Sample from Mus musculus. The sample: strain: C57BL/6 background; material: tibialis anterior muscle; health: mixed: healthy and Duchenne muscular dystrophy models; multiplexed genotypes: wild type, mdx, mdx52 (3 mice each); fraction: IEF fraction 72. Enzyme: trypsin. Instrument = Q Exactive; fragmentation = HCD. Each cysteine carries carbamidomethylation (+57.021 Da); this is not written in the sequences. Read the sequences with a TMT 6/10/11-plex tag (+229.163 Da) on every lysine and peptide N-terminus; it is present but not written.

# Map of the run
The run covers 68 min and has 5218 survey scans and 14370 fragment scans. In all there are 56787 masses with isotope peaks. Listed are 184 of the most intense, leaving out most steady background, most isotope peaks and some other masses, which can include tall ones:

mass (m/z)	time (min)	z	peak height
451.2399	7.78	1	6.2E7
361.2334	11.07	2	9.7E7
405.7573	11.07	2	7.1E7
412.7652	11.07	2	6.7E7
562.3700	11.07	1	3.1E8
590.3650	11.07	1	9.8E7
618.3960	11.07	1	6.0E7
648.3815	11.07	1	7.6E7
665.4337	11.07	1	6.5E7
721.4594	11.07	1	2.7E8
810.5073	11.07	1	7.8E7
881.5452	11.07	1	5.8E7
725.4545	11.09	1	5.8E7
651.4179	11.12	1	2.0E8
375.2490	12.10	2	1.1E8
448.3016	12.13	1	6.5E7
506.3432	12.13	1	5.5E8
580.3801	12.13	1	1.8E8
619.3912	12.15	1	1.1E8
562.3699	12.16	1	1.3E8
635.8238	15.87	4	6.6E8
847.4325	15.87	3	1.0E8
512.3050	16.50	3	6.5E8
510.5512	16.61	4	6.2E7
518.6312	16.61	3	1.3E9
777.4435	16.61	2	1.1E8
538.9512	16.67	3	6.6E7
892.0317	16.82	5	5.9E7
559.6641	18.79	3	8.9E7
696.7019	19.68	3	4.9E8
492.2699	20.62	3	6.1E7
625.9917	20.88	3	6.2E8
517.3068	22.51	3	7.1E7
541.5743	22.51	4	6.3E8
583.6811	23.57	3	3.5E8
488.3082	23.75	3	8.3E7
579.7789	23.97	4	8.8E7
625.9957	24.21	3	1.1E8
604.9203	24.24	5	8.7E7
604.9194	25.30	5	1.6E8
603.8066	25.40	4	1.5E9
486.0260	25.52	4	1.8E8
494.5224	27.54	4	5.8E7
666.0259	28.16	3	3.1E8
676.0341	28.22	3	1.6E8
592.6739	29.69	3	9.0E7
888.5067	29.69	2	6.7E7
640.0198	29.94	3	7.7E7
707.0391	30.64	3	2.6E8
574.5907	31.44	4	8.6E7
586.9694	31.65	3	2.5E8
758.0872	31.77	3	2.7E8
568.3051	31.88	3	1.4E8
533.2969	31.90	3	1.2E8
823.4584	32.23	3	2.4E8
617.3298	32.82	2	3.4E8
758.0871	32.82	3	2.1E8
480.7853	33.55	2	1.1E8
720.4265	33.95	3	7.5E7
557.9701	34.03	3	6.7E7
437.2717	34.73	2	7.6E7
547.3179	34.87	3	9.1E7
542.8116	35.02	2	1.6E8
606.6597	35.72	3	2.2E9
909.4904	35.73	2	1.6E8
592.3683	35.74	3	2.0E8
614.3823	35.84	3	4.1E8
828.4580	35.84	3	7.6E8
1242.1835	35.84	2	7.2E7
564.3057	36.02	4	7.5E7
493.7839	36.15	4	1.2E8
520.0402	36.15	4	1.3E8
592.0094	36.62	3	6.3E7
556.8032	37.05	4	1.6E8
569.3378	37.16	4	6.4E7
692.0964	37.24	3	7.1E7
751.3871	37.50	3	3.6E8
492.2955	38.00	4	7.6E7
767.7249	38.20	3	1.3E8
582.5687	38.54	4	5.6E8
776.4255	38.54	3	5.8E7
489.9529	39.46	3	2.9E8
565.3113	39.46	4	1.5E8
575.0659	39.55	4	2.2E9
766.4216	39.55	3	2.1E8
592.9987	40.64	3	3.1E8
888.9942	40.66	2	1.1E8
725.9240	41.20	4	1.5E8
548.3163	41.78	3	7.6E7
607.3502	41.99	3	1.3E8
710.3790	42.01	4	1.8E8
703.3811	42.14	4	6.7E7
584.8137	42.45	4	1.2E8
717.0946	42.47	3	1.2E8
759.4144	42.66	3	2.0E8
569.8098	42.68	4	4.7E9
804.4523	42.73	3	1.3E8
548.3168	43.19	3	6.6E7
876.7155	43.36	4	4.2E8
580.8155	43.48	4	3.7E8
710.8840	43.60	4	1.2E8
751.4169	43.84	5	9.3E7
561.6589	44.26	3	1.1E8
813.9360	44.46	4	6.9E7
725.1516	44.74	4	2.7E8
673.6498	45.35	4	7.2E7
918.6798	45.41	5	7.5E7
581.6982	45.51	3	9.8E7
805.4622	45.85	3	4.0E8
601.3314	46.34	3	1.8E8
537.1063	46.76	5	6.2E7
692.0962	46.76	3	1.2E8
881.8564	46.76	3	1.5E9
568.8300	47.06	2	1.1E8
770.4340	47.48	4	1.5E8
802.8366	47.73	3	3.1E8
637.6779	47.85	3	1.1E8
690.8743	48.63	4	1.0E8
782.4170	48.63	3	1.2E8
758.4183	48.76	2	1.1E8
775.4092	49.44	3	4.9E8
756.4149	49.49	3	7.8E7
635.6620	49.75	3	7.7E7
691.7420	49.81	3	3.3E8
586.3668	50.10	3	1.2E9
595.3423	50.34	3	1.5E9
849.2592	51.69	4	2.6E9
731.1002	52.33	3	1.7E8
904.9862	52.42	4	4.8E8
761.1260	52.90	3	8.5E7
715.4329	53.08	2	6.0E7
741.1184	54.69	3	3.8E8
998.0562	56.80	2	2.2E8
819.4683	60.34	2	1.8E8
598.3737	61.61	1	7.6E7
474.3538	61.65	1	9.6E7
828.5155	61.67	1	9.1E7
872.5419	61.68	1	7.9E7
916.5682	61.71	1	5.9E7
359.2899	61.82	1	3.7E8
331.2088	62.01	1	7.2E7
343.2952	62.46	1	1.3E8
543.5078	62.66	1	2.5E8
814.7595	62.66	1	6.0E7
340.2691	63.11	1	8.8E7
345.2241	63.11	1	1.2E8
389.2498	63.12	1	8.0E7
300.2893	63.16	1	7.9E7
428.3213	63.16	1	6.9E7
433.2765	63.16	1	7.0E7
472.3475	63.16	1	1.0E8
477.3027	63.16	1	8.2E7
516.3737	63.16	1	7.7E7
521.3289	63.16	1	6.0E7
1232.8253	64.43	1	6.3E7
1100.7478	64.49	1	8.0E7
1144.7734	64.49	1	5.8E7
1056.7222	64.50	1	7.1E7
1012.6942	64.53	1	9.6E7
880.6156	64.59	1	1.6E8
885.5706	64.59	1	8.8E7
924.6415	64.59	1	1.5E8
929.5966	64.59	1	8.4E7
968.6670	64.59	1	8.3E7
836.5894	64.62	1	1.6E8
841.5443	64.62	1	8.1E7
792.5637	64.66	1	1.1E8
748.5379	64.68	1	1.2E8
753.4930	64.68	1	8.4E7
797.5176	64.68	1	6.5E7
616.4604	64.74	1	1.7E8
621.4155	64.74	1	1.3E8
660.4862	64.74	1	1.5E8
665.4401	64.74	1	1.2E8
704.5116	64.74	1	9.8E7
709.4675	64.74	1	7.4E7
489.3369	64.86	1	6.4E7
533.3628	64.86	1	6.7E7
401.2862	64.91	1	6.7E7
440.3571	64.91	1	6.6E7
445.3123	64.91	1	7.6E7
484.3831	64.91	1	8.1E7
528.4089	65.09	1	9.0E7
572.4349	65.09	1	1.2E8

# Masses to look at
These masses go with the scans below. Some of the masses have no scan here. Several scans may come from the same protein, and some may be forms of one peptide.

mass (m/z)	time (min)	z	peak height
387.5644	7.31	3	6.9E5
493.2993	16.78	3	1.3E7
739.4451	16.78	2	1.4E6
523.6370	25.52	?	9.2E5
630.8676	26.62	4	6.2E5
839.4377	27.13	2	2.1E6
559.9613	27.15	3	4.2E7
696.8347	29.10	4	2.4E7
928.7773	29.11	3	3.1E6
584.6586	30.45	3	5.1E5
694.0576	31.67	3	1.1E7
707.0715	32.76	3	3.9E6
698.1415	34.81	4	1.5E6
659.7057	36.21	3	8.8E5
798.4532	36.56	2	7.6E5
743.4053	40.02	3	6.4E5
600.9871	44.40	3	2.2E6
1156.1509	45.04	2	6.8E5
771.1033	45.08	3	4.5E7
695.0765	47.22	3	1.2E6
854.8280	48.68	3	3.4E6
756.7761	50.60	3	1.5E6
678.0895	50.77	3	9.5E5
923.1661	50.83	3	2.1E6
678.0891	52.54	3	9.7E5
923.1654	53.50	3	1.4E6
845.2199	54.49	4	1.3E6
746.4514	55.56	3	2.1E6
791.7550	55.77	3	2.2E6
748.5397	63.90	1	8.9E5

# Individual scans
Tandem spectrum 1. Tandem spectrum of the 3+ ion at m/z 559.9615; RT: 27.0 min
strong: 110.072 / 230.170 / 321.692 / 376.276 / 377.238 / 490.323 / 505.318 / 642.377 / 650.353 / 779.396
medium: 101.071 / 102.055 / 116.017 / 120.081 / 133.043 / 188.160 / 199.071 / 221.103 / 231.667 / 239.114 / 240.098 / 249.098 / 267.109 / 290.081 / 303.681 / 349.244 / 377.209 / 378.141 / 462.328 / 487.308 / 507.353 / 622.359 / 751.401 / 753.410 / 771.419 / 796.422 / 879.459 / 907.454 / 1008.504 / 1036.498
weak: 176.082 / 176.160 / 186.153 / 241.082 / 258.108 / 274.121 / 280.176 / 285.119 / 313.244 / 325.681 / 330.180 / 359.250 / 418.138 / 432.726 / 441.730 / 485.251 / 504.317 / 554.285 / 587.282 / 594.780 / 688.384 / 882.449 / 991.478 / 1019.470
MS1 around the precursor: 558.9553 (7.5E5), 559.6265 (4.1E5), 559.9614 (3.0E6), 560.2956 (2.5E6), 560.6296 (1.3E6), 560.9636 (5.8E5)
Peptide: FICEQEHEK
Posterior probability: 99%
Assignments:
imm Q 101.071
imm E 102.055
imm H 110.072
imm F 120.081
imm C(cam) 133.043
cleaved tag 230.170
int(EH-CO) 239.114
int(EQ-H2O) 240.098
int(EH-H2O) 249.098
int(EQ) 258.108
int(EH) 267.109
int(IC) 274.121
int(CE) 290.081
y3++ 321.692
a1 349.244
y1-NH3 359.250
y1 376.276
y4-H2O++ 377.209
b1 377.238
int(CEQ) 418.138
y5-NH3++ 441.730
a2 462.328
y2-H2O 487.308
b2 490.323
y2 505.318
parent-NH3+++ 554.285
b7++ 587.282
y7++ 594.780
a3 622.359
y3 642.377
b3 650.353
a4 751.401
y4-H2O 753.410
y4 771.419
b4 779.396
a5 879.459
y5-NH3 882.449
b5 907.454
a6 1008.504
b6-NH3 1019.470
b6 1036.498

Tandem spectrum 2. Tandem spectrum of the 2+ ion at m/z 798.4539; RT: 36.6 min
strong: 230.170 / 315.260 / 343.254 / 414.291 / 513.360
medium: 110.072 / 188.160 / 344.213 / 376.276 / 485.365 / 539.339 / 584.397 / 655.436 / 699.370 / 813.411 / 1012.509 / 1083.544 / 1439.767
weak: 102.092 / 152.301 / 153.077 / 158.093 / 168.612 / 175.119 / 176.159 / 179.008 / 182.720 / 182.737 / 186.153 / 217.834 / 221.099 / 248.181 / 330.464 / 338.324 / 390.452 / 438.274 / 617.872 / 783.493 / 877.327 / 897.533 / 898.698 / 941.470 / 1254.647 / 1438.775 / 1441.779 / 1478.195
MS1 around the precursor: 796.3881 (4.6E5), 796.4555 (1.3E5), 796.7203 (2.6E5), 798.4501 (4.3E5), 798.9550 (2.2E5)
Peptide: IAVAAQNCYK
Posterior probability: 99%
Assignments:
cleaved tag 230.170
a1 315.260
b1 343.254
y1 376.276
b2 414.291
a3 485.365
b3 513.360
y2 539.339
b4 584.397
b5 655.436
y3 699.370
b6 783.493
y4 813.411
b7 897.533
y5 941.470
y6 1012.509
y7 1083.544

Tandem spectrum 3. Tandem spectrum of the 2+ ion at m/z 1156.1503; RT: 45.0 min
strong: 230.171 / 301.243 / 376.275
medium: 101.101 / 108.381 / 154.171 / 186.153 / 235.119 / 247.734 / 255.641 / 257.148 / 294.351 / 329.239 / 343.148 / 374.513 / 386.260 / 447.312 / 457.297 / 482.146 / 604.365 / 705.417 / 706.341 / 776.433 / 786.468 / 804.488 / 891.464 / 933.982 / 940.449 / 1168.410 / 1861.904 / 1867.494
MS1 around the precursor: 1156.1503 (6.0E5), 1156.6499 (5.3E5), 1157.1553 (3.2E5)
Peptide: VGAFTVVCKDAEEAK
Posterior probability: 99%
Assignments:
cleaved tag 230.171
a1 301.243
b1 329.239
y1 376.275
b2 386.260
y2 447.312
b3 457.297
b4 604.365
b5 705.417
y5 776.433
b6-H2O 786.468
b6 804.488
y6 891.464

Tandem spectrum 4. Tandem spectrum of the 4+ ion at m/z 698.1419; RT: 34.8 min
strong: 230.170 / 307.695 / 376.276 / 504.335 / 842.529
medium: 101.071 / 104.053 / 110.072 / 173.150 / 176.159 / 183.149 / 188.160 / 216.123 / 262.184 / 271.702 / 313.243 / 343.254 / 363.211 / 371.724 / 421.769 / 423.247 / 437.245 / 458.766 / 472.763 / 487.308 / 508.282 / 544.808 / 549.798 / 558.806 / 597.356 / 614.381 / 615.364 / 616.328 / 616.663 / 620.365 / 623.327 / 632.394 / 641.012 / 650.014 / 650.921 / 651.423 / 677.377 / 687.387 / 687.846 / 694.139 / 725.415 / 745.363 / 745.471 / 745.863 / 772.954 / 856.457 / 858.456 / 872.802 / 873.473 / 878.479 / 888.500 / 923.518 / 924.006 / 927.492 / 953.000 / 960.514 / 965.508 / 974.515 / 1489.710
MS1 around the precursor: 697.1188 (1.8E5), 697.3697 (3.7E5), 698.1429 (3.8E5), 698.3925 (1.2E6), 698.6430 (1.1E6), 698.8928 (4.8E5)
Peptide: IRDQMAATEQ(deam)DKTPLQQK
Posterior probability: 99%
Assignments:
imm Q 101.071
imm M 104.053
cleaved tag 230.170
b3++ 307.695
b1 343.254
b4-NH3++ 363.211
b4++ 371.724
y1 376.276
y5++ 421.769
b5++ 437.245
b6++ 472.763
y2-NH3 487.308
y2 504.335
b7++ 508.282
b8-H2O++ 549.798
b8++ 558.806
b3-NH3 597.356
b3 614.381
y3-NH3 615.364
b12+++ 616.328
b12+++ 13C 616.663
b9++ 623.327
y3 632.394
b13+++ 650.014
y7++ 650.921
y7++ 13C 651.423
b10++ 687.846
b4-NH3 725.415
b11++ 745.363
y4 745.471
b11++ 13C 745.863
y9++ 772.954
y5 842.529
b5-NH3 856.457
b5 873.473
y12++ 923.518
b6-NH3 927.492
b13-H2O++ 965.508
b13++ 974.515
b11 1489.710

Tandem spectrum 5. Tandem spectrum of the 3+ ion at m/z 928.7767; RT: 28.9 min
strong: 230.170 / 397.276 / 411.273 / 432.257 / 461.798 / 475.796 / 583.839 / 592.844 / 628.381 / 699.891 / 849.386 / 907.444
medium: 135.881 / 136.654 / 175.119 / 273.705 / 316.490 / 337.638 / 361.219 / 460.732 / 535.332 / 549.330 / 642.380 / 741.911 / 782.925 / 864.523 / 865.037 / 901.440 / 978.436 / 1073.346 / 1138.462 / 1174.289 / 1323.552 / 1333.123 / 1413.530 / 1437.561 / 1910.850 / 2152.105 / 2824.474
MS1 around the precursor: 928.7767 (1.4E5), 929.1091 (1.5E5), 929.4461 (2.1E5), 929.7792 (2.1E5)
Peptide: PKHEFSVDM(ox)TCEGCAEAVSR
Posterior probability: 99%
Assignments:
y1 175.119
cleaved tag 230.170
y3 361.219
b3++ 411.273
y4 432.257
b4++ 475.796
b5++ 549.330
b6-H2O++ 583.839
b6++ 592.844
b7++ 642.380
b8++ 699.891
y8 849.386
parent-CH4SO+++ 907.444
y9 978.436
y10 1138.462

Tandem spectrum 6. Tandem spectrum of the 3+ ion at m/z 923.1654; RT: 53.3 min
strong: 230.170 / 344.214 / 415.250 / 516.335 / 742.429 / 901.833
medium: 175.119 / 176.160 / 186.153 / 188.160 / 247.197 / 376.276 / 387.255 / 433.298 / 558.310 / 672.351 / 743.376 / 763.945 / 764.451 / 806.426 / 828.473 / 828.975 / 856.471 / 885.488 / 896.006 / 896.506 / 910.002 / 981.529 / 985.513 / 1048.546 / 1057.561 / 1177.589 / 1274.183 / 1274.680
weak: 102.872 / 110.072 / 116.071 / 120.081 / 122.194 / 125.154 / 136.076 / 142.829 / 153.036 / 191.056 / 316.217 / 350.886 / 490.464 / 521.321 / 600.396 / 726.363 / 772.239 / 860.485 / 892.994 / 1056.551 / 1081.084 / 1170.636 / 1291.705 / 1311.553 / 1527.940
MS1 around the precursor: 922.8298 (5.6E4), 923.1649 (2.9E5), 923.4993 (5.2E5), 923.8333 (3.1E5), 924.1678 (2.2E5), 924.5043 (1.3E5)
Peptide: NAE(me)NAIEALKEYE(me)PEM(ox)GK
Posterior probability: 80%
Not ruled out: NAE(me)NAIEALKEYE(me)P(ox)EMGK (10%)
The site of the modification is ambiguous.
Assignments, taking the likeliest candidate:
imm Y 136.076
cleaved tag 230.170
a1 316.217
b1 344.214
y1 376.276
a2 387.255
b2 415.250
y2 433.298
y3-CH4SO 516.335
b3 558.310
int(LKE) 600.396
b4 672.351
b5-NH3 726.363
y5-CH4SO 742.429
b10++ 763.945
y5 806.426
b11++ 828.473
b11++ 13C 828.975
b6 856.471
y6-CH4SO 885.488
parent-CH4SO+++ 901.833
b12++ 910.002
b13++ 981.529
b7 985.513
y7-CH4SO 1048.546
b8 1056.551
b8 13C 1057.561
y8-CH4SO 1177.589

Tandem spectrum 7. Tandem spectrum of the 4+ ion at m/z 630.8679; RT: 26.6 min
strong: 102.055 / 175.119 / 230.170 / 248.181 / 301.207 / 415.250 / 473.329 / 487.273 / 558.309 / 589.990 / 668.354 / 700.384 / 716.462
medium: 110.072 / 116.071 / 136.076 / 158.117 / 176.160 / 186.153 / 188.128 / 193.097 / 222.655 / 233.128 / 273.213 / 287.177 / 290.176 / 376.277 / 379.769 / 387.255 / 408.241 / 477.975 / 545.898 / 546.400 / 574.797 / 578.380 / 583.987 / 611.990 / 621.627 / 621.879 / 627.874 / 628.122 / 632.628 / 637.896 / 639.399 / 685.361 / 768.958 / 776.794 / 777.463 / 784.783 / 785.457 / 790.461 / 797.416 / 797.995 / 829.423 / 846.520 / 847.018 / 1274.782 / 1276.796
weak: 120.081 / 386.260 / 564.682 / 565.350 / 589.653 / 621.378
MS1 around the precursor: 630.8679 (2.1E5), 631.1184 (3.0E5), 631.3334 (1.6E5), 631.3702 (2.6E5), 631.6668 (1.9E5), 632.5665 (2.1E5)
Peptide: AADAAAEPYPEDKKK
Posterior probability: 99%
Assignments:
imm E 102.055
imm Y 136.076
cleaved tag 230.170
a1 273.213
b1 301.207
y1 376.277
y6+++ 477.975
b3 487.273
y3++ 545.898
y3++ 13C 546.400
b4 558.309
y8+++ 564.682
b6 700.384
y6++ 716.462
y7++ 797.995
b7 829.423
y8++ 846.520
y8++ 13C 847.018

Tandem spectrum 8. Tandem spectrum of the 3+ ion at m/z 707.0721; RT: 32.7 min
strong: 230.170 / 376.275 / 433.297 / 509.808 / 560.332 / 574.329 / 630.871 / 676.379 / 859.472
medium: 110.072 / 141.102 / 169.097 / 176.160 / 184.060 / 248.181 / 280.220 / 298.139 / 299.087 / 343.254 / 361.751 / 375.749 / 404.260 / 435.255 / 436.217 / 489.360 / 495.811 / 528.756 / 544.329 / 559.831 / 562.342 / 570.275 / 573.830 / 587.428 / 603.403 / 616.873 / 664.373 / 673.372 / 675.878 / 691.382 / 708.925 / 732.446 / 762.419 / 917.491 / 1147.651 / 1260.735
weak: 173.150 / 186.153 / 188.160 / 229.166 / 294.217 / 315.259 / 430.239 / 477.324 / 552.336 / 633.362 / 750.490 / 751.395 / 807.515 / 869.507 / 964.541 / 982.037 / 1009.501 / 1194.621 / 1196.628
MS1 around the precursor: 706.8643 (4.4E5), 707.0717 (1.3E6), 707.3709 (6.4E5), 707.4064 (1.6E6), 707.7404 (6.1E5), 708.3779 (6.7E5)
Peptide: KYGPNELPAEEGK
Posterior probability: 99%
Assignments:
int(PA-CO) 141.102
int(PA) 169.097
cleaved tag 230.170
b1++ 294.217
int(PAE) 298.139
b2++ 375.749
y1 376.275
b3++ 404.260
y6++ 430.239
y2 433.297
b5++ 509.808
y3-H2O 544.329
y3 562.342
b6++ 574.329
b1 587.428
b7++ 630.871
y4-H2O 673.372
y4 691.382
b2 750.490
y5 762.419
b3 807.515
y6 859.472
b6 1147.651
b7 1260.735

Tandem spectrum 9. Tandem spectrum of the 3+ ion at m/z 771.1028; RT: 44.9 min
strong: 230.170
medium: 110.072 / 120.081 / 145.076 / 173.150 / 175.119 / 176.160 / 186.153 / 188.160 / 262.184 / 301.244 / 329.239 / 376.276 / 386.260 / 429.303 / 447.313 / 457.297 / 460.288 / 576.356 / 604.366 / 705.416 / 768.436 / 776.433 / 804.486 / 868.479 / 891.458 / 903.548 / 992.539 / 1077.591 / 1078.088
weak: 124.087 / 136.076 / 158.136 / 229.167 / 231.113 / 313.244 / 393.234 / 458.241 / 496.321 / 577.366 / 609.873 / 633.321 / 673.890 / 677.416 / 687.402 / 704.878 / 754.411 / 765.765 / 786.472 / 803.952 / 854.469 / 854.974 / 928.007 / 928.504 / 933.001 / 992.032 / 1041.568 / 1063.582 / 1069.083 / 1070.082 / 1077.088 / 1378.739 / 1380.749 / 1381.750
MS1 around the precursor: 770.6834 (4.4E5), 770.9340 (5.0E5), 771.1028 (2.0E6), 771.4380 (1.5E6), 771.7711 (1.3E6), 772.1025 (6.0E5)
Same neutral mass as scan 3, at another charge and at about the same time. Shared peaks include scan 3's b3, b4, b5, b6, y1, y2, y5 and y6.
Peptide: VGAFTVVCKDAEEAK
Posterior probability: 99%
Assignments:
imm F 120.081
cleaved tag 230.170
a1 301.244
b1 329.239
y1 376.276
b2 386.260
a3 429.303
y2 447.313
b3 457.297
y3 576.356
b4 604.366
int(CKD) 633.321
a5 677.416
b5-H2O 687.402
y8++ 704.878
b5 705.416
y9++ 754.411
b10++ 768.436
y5 776.433
b6-H2O 786.472
b11++ 803.952
b6 804.486
y11++ 854.469
y11++ 13C 854.974
b12++ 868.479
y6 891.458
b7 903.548
y12++ 928.007
y12++ 13C 928.504
b13++ 933.001
y14++ 992.032
y14++ 13C 992.539
b8 1063.582

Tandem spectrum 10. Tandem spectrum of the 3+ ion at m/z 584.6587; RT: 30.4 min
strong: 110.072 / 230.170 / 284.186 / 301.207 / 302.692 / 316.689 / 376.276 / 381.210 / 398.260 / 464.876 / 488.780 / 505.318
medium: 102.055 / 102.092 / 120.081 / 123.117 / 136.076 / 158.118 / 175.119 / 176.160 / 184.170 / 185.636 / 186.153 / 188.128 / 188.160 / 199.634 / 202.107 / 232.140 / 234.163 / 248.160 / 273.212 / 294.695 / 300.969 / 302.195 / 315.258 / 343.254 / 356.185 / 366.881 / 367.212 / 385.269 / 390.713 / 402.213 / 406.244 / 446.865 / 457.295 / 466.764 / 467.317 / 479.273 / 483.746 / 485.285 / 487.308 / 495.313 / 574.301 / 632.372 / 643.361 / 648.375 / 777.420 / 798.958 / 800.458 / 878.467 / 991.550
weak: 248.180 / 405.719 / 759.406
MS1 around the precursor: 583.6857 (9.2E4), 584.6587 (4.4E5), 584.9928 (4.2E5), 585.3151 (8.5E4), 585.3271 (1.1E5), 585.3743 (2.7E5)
Peptide: APPHELTEE(me)EK
Posterior probability: 90%
Assignments:
imm E 102.055
imm H 110.072
cleaved tag 230.170
a1 273.212
b1 301.207
b4++ 316.689
y1 376.276
b5++ 381.210
b2 398.260
a3 467.317
b7-H2O++ 479.273
y2-H2O 487.308
b3 495.313
y2 505.318
int(PPHEL) 574.301
b4 632.372
y3 648.375
y4-H2O 759.406
y4 777.420
y5 878.467
y6 991.550

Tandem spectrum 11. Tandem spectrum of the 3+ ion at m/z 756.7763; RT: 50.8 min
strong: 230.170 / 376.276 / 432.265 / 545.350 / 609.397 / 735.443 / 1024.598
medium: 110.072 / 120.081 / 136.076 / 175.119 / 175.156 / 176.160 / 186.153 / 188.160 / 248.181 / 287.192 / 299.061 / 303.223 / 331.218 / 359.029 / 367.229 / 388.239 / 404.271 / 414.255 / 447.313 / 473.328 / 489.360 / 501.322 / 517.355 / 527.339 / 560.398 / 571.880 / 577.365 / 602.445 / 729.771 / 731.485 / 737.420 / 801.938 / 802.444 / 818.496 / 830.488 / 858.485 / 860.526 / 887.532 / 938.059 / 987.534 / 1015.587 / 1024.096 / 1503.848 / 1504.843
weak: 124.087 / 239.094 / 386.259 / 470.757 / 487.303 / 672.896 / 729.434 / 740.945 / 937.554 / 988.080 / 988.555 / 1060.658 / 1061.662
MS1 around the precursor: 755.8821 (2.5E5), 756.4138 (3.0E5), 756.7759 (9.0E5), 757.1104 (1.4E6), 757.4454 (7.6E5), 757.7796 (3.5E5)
Peptide: TTLPM(ox)FDKEELLK
Posterior probability: 99%
Assignments:
imm F 120.081
cleaved tag 230.170
a1 303.223
b1 331.218
y1 376.276
a2 404.271
b2-H2O 414.255
b2 432.265
y2 489.360
a3 517.355
b3-H2O 527.339
b3 545.350
y3 602.445
y6++ 609.397
int(KEEL) 729.434
y4 731.485
parent-CH4SO+++ 735.443
y5 860.526
b7-CH4SO 987.534

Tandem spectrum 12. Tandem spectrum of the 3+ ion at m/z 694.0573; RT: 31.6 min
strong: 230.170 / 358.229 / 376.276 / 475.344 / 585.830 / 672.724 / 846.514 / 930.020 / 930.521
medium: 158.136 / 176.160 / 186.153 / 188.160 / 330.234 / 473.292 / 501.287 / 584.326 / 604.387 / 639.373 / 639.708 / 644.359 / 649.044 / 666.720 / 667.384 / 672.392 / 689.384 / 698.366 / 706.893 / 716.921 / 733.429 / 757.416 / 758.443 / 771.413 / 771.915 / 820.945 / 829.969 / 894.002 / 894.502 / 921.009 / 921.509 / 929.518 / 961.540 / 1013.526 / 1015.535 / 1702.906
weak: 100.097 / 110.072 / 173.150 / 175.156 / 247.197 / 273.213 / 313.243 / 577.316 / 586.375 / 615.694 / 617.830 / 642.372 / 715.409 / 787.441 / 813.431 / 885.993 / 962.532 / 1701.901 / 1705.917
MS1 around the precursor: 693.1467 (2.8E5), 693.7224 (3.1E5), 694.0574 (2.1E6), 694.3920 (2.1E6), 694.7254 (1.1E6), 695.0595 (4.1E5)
Peptide: QE(me)M(ox)NKDLEEVK
Posterior probability: 90%
Assignments:
cleaved tag 230.170
a1 330.234
b1 358.229
y1 376.276
a2 473.292
y2 475.344
b2 501.287
b3-CH4SO 584.326
y3-H2O 586.375
y3 604.387
b6++ 617.830
parent-CH4SO+++ 672.724
b4-CH4SO 698.366
y8++ 716.921
y4 733.429
y5 846.514
y6 961.540
y10-NH3 1705.917

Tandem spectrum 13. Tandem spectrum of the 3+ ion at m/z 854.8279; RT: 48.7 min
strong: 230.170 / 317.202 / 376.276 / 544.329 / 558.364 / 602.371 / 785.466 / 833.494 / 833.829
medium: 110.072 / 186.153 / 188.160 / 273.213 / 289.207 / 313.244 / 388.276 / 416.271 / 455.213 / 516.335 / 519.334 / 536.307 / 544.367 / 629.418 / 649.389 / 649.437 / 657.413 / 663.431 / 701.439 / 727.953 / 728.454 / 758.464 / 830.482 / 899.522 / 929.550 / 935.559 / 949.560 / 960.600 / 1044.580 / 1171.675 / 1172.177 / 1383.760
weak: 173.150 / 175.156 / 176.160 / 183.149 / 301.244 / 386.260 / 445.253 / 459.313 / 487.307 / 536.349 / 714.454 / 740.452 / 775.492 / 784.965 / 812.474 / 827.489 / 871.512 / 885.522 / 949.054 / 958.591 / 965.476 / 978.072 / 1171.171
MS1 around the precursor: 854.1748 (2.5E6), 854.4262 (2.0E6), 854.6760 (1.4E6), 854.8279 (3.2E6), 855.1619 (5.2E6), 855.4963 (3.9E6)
Peptide: SVQITKPLEDVEVM(ox)E(me)K
Posterior probability: 90%
Assignments:
cleaved tag 230.170
a1 289.207
b1 317.202
y1 376.276
a2 388.276
b2 416.271
int(PLED) 455.213
a3 516.335
y2 519.334
b3 544.329
b6++ 558.364
y3-CH4SO 602.371
a4 629.418
b4 657.413
b8++ 663.431
y4-CH4SO 701.439
b9++ 727.953
b9++ 13C 728.454
b5-H2O 740.452
b5 758.464
b10++ 785.466
y5-CH4SO 830.482
parent-CH4SO+++ 833.494
parent-CH4SO+++ 13C 833.829
b12++ 899.522
y6-CH4SO 929.550
b13++ 949.054
b13++ 13C 949.560
y7-CH4SO 1044.580
y10-CH4SO 1383.760

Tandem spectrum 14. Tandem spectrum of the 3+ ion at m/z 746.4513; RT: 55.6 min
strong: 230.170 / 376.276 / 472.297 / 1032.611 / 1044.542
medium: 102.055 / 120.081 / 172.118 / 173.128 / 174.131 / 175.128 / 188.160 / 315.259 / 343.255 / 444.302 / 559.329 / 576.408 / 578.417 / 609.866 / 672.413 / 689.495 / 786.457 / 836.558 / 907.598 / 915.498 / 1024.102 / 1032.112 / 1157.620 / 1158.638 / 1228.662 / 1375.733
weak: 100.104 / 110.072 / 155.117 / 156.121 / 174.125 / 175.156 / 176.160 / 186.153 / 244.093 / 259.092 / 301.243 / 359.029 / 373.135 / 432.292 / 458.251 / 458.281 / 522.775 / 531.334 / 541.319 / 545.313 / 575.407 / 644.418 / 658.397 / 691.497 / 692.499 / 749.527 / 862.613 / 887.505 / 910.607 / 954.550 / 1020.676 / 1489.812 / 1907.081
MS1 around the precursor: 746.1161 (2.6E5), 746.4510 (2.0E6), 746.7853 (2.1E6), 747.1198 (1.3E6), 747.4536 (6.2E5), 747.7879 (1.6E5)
Peptide: IESLNEELAYLKK
Posterior probability: 99%
Assignments:
imm E 102.055
cleaved tag 230.170
int(NE) 244.093
int(EE) 259.092
a1 315.259
b1 343.255
int(NEE) 373.135
y1 376.276
a2 444.302
b2 472.297
a3 531.334
b3-H2O 541.319
b3 559.329
a4 644.418
b4 672.413
b5 786.457
a6 887.505
b6 915.498
b7 1044.542
b8 1157.620
b9 1228.662

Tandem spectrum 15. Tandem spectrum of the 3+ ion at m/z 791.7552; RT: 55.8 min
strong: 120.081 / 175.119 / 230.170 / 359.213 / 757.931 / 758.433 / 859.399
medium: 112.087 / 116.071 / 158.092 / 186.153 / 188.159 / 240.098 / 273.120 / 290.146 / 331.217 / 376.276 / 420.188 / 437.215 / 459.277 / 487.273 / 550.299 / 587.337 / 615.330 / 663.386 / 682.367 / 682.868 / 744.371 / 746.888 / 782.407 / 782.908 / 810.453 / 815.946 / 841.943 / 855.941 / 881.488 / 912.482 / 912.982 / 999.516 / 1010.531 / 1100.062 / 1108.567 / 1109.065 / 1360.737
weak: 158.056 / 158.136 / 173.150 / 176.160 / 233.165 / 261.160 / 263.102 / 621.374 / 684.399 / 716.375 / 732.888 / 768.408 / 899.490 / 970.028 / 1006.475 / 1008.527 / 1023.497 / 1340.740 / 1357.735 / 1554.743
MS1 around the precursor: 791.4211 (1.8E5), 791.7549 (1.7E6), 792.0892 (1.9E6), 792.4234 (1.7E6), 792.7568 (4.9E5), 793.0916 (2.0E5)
Peptide: EQQEDFKEAFLLFDR
Posterior probability: 99%
Assignments:
imm R-NH3 112.087
imm F 120.081
y1-NH3 158.092
y1 175.119
cleaved tag 230.170
int(FL-CO) 233.165
int(FL) 261.160
int(DF) 263.102
y2-NH3 273.120
y2 290.146
a1 331.217
b1 359.213
y3-NH3 420.188
y3 437.215
a2 459.277
b2 487.273
y4 550.299
a3 587.337
b3 615.330
y5 663.386
b7++ 682.367
b7++ 13C 682.868
y9++ 684.399
a4 716.375
b4 744.371
b8++ 746.888
y10++ 757.931
y10++ 13C 758.433
b9++ 782.407
b9++ 13C 782.908
y6 810.453
b10++ 855.941
b5 859.399
y7 881.488
b11++ 912.482
b11++ 13C 912.982
y14-NH3++ 999.516
b6 1006.475
y8 1010.531

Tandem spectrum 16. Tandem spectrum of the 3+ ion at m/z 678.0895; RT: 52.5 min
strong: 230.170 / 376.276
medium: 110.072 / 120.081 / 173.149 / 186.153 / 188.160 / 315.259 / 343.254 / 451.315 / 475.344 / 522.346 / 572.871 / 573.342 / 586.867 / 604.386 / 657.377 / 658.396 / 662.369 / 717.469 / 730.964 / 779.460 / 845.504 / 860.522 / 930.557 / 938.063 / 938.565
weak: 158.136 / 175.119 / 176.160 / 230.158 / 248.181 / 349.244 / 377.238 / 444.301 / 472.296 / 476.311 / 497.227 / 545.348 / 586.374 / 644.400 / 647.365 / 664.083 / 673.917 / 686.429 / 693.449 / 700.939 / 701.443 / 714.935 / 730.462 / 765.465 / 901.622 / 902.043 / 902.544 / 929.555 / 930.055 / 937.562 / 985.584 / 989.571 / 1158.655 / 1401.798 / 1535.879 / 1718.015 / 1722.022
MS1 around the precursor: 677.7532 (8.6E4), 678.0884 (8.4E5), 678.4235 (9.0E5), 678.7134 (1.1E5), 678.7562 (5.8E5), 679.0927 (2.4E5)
Peptide: ITELKEE(me)IEVK
Posterior probability: 90%
Assignments:
cleaved tag 230.170
a1 315.259
b1 343.254
y1 376.276
b2 444.301
y2 475.344
b5++ 522.346
a3 545.348
b3 573.342
y3-H2O 586.374
b6++ 586.867
y3 604.386
b7++ 658.396
y7++ 673.917
b4 686.429
int(TELK) 701.443
b8++ 714.935
y4 717.469
y8++ 730.462
y8++ 13C 730.964
b9++ 779.460
y10++ 845.504
y5 860.522
y6 989.571

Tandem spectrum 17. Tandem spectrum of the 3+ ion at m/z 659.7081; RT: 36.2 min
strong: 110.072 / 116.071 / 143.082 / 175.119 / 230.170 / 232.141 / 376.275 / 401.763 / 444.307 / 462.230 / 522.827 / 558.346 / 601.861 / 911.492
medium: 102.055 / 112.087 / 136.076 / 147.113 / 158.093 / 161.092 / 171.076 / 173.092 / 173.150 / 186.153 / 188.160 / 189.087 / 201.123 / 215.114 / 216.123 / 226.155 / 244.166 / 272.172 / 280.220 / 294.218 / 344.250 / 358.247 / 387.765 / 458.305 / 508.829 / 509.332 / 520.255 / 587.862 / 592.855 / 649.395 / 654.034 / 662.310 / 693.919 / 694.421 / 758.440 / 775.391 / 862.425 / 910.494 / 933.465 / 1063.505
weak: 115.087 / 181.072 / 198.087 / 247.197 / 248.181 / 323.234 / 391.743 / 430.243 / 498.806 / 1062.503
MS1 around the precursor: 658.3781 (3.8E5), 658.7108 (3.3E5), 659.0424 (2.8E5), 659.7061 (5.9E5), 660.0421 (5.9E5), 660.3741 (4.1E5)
Peptide: KQSLEASLAETEGR
Posterior probability: 99%
Assignments:
imm E 102.055
imm R-NH3 112.087
y1-NH3 158.093
y1 175.119
y2-NH3 215.114
cleaved tag 230.170
y2 232.141
b1++ 294.218
b2++ 358.247
b3++ 401.763
b4++ 458.305
y4 462.230
b5++ 522.827
b6++ 558.346
b7-H2O++ 592.855
b7++ 601.861
b8-H2O++ 649.395
parent-NH3+++ 654.034
y6 662.310
b9++ 693.919
b9++ 13C 694.421
b10++ 758.440
y7 775.391
y8 862.425
y9 933.465
y10 1062.503

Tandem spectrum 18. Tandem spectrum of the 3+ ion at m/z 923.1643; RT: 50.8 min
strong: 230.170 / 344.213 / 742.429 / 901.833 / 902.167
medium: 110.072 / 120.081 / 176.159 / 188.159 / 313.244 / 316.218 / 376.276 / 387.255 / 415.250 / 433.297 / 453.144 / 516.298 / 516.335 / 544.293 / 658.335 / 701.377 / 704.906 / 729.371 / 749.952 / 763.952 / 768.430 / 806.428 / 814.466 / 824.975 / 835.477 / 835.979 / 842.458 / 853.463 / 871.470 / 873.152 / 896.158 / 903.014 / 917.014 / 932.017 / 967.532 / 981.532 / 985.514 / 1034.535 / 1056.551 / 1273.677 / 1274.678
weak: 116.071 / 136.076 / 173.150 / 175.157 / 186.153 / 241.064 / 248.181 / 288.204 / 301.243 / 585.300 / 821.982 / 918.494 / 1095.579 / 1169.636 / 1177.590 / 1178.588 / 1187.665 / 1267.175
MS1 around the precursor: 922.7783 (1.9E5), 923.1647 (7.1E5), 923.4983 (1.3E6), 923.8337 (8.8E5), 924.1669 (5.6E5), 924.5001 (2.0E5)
Peptide: NAENAIE(me)ALKE(me)YEPEM(ox)GK
Posterior probability: 75%
Not ruled out: NAENAIE(me)ALKE(me)YEP(ox)EMGK (10%)
The site of the modification is ambiguous.
Assignments, taking the likeliest candidate:
imm Y 136.076
cleaved tag 230.170
a1 316.218
b1 344.213
y1 376.276
a2 387.255
b2 415.250
y2 433.297
a3 516.298
y3-CH4SO 516.335
b3 544.293
b4 658.335
a5 701.377
b5 729.371
y5-CH4SO 742.429
b10++ 763.952
y5 806.428
a6 814.466
b11++ 835.477
b11++ 13C 835.979
b6 842.458
y6-CH4SO 871.470
parent-CH4SO+++ 901.833
parent-CH4SO+++ 13C 902.167
b12++ 917.014
b13++ 981.532
b7 985.514
y7-CH4SO 1034.535
b8 1056.551
b9 1169.636
y8-CH4SO 1177.590
y8-CH4SO 13C 1178.588

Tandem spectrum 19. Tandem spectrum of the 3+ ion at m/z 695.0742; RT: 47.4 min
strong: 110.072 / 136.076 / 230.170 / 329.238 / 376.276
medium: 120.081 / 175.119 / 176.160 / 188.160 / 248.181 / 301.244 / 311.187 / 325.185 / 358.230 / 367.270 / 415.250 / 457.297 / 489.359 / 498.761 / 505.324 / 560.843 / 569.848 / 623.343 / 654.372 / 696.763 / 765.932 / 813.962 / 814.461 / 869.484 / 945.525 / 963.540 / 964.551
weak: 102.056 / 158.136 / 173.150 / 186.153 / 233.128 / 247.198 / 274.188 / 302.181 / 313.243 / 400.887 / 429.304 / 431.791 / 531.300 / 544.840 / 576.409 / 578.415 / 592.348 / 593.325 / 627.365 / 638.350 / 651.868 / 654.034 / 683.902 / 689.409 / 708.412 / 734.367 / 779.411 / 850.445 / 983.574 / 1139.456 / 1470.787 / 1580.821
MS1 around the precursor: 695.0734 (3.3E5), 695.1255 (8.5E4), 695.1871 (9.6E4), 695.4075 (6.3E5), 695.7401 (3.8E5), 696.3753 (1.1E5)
Peptide: VQPYLDEFQ(deam)KK
Posterior probability: 99%
Assignments:
imm E 102.056
imm F 120.081
imm Y 136.076
cleaved tag 230.170
a1 301.244
b1 329.238
y2++ 367.270
y1 376.276
a2 429.304
y3++ 431.791
b2 457.297
y4++ 505.324
y5-H2O++ 560.843
y5++ 569.848
y6++ 627.365
y7++ 683.902
y9++ 813.962
y9++ 13C 814.461
y10-NH3++ 869.484
b6 945.525

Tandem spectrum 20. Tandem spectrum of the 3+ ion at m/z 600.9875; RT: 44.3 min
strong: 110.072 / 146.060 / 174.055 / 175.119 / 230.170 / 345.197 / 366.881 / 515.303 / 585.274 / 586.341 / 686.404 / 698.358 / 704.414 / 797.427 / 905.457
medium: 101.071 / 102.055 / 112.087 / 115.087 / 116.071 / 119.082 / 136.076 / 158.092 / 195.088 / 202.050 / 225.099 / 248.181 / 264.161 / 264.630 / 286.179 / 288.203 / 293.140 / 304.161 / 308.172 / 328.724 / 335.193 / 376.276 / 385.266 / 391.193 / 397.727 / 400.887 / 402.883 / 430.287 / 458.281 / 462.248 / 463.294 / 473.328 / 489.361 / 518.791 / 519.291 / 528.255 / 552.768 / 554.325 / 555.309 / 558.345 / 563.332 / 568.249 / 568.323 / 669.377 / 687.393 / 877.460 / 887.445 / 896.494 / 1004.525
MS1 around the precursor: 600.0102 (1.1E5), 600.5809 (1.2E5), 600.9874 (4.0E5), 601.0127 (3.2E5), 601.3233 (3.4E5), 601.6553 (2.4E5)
Peptide: DLGATW(diox)VVLGHSER
Posterior probability: 90%
Assignments:
imm E 102.055
imm H 110.072
imm R-NH3 112.087
y1-NH3 158.092
y1 175.119
int(GH) 195.088
int(HS) 225.099
cleaved tag 230.170
y4++ 264.630
y5++ 293.140
y2 304.161
int(LGH) 308.172
b1 345.197
y3 391.193
a2 430.287
b2 458.281
b3 515.303
y4 528.255
a4 558.345
y5-NH3 568.249
y5 585.274
b4 586.341
b5-H2O 669.377
b5 687.393
y6 698.358
y7 797.427
a6 877.460
b6-H2O 887.445
y8 896.494
b6 905.457
b7 1004.525

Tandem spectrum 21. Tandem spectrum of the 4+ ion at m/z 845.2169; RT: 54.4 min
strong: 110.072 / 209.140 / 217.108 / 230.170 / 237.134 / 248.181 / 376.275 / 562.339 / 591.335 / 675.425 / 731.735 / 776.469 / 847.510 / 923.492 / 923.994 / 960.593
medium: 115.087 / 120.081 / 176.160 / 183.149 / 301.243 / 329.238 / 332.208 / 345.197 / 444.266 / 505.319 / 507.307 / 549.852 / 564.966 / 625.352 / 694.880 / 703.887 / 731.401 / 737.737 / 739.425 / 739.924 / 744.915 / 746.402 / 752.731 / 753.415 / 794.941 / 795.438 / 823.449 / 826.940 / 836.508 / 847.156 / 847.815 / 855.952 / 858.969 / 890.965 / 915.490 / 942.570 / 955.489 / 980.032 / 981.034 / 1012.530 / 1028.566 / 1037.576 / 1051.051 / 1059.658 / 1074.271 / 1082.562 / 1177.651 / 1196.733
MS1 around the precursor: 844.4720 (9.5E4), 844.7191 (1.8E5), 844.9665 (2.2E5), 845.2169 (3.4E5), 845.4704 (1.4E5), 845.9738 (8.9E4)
Peptide: VFDKEGNGTVM(ox)GAELRHVLATLGEK selected as M+3
Posterior probability: 85%
Assignments:
imm H 110.072
imm F 120.081
int(HV-CO) 209.140
cleaved tag 230.170
int(HV) 237.134
a1 301.243
b1 329.238
y1 376.275
y2 505.319
y3 562.339
b3 591.335
y4 675.425
b9-H2O++ 694.880
b9++ 703.887
b10-NH3++ 744.915
b10++ 753.415
y5 776.469
b11++ 826.940
y6 847.510
b13++ 890.965
y7-H2O 942.570
b14++ 955.489
y7 960.593
y8 1059.658
y9 1196.733

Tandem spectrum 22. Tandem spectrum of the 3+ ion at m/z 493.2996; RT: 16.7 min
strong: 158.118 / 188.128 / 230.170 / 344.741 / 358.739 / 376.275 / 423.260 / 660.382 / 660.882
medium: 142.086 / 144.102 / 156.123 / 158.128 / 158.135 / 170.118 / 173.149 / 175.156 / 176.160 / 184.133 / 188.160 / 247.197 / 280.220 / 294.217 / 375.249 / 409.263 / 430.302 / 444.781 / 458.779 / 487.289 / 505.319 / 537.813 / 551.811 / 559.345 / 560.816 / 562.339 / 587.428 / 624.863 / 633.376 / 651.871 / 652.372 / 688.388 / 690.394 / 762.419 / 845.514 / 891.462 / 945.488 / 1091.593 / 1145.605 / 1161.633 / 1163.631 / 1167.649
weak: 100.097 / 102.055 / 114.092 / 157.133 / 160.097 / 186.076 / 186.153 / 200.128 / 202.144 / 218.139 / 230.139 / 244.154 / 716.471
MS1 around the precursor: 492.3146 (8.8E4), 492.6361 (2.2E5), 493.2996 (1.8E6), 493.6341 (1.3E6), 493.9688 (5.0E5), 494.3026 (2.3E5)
Peptide: KEEAGEK
Posterior probability: 99%
Assignments:
imm E 102.055
cleaved tag 230.170
y2-H2O++ 244.154
b1++ 294.217
b2++ 358.739
y1 376.275
b3++ 423.260
b4++ 458.779
b5++ 487.289
y2 505.319
b6++ 551.811
y3 562.339
b1 587.428
y4 633.376
b2 716.471
y5 762.419
b3 845.514
y6 891.462

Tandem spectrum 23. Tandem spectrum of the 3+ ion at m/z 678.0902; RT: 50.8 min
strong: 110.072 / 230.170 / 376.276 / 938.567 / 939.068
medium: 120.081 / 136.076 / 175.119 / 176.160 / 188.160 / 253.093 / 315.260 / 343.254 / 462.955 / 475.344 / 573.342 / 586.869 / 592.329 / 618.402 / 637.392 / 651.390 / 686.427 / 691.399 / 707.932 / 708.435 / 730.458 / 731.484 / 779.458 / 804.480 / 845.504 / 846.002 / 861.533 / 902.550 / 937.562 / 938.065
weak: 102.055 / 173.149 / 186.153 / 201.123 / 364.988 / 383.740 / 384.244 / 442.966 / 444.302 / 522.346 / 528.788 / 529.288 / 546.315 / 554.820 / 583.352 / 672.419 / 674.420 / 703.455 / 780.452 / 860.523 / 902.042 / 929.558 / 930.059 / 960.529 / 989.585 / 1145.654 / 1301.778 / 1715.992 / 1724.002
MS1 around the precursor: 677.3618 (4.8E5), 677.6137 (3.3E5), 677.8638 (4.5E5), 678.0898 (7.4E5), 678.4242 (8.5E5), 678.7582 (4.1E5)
Same precursor as scan 16, but 2 min earlier. A modification may sit on another residue here, which would move the fragments between the two sites. Shared peaks include scan 16's b5++, b6++, b9++, y1, y2, y5, y8++ and y10++.
Peptide: ITELKEEIE(me)VK
Posterior probability: 90%
Assignments:
imm E 102.055
cleaved tag 230.170
a1 315.260
b1 343.254
y1 376.276
b2 444.302
y2 475.344
b5++ 522.346
b3 573.342
b6++ 586.869
y3 618.402
b7++ 651.390
parent-NH3+++ 672.419
b4 686.427
b8++ 707.932
b8++ 13C 708.435
y8++ 730.458
y4 731.484
b9++ 779.458
y10++ 845.504
y10++ 13C 846.002
y5 860.523
b7 1301.778

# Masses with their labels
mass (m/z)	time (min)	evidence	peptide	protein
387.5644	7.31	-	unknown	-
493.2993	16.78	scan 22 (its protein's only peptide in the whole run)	KEEAGEK	Nefh (rests on one peptide)
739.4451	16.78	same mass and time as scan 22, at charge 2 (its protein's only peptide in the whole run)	KEEAGEK	Nefh (rests on one peptide)
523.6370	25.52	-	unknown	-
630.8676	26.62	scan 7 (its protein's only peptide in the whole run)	AADAAAEPYPEDKKK	Micu1 (rests on one peptide)
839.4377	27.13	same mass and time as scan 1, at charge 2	FICEQEHEK	Hsph1
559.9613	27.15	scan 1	FICEQEHEK	Hsph1
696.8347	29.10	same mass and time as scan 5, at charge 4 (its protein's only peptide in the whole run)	PKHEFSVDM(ox)TCEGCAEAVSR	Atox1 (rests on one peptide)
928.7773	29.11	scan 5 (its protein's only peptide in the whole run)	PKHEFSVDM(ox)TCEGCAEAVSR	Atox1 (rests on one peptide)
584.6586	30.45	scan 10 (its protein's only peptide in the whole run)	APPHELTEE(me)EK	Dync1i2 (rests on one peptide)
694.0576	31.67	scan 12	QE(me)M(ox)NKDLEEVK	Apoa1
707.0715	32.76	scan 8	KYGPNELPAEEGK	Atp2a1
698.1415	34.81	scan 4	IRDQMAATEQ(deam)DKTPLQQK	Atp2a1
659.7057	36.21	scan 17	KQSLEASLAETEGR	Krt10 (or a close relative), a contaminant
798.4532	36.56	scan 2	IAVAAQNCYK	Tpi1
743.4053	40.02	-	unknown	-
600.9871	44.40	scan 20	DLGATW(diox)VVLGHSER	Tpi1
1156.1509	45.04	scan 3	VGAFTVVCKDAEEAK	Got2
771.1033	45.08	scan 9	VGAFTVVCKDAEEAK	Got2
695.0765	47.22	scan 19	VQPYLDEFQ(deam)KK	Apoa1
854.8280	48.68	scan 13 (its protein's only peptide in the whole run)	SVQITKPLEDVEVM(ox)E(me)K	Obscn (rests on one peptide)
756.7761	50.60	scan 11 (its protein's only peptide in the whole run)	TTLPM(ox)FDKEELLK	Bcat1 (rests on one peptide)
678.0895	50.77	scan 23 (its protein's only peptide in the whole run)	ITELKEEIE(me)VK	Pfdn4 (rests on one peptide)
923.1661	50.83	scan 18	NAENAIE(me)ALKE(me)YEPEM(ox)GK (site uncertain)	Atp2a1 (or a close relative)
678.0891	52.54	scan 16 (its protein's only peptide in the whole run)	ITELKEE(me)IEVK	Pfdn4 (rests on one peptide)
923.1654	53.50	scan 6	NAE(me)NAIEALKEYE(me)PEM(ox)GK (site uncertain)	Atp2a1 (or a close relative)
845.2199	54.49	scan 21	VFDKEGNGTVM(ox)GAELRHVLATLGEK selected as M+3	Myl1
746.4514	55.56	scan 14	IESLNEELAYLKK	Krt10 (or a close relative), a contaminant
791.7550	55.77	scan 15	EQQEDFKEAFLLFDR	Myl1
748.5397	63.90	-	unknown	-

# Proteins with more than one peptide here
- Scans 2 and 20: 2 peptides of Triosephosphate isomerase (Tpi1, P17751). These scans cover residues 60-69 and 86-99 of its 249 residues.
- Scans 4, 6, 8 and 18: 3 peptides of Sarcoplasmic/endoplasmic reticulum calcium ATPase 1 (Atp2a1, Q8R429). These scans cover residues 35-47, 111-128 and 235-252 of its 994 residues. 1 of the peptides could also come from a close relative.
- Scans 12 and 19: 2 peptides of Apolipoprotein A-I (Apoa1, Q00623). These scans cover residues 107-117 and 120-130 of its 264 residues.
- Scans 14 and 17: 2 peptides of Keratin, type I cytoskeletal 10 (Krt10, P02535), a common contaminant. These scans cover residues 271-283 and 384-397 of its 570 residues. 1 of the peptides could also come from a close relative.
- Scans 15 and 21: 2 peptides of Myosin light chain 1/3, skeletal muscle isoform (Myl1, P05977). These scans cover residues 44-58 and 132-156 of its 188 residues.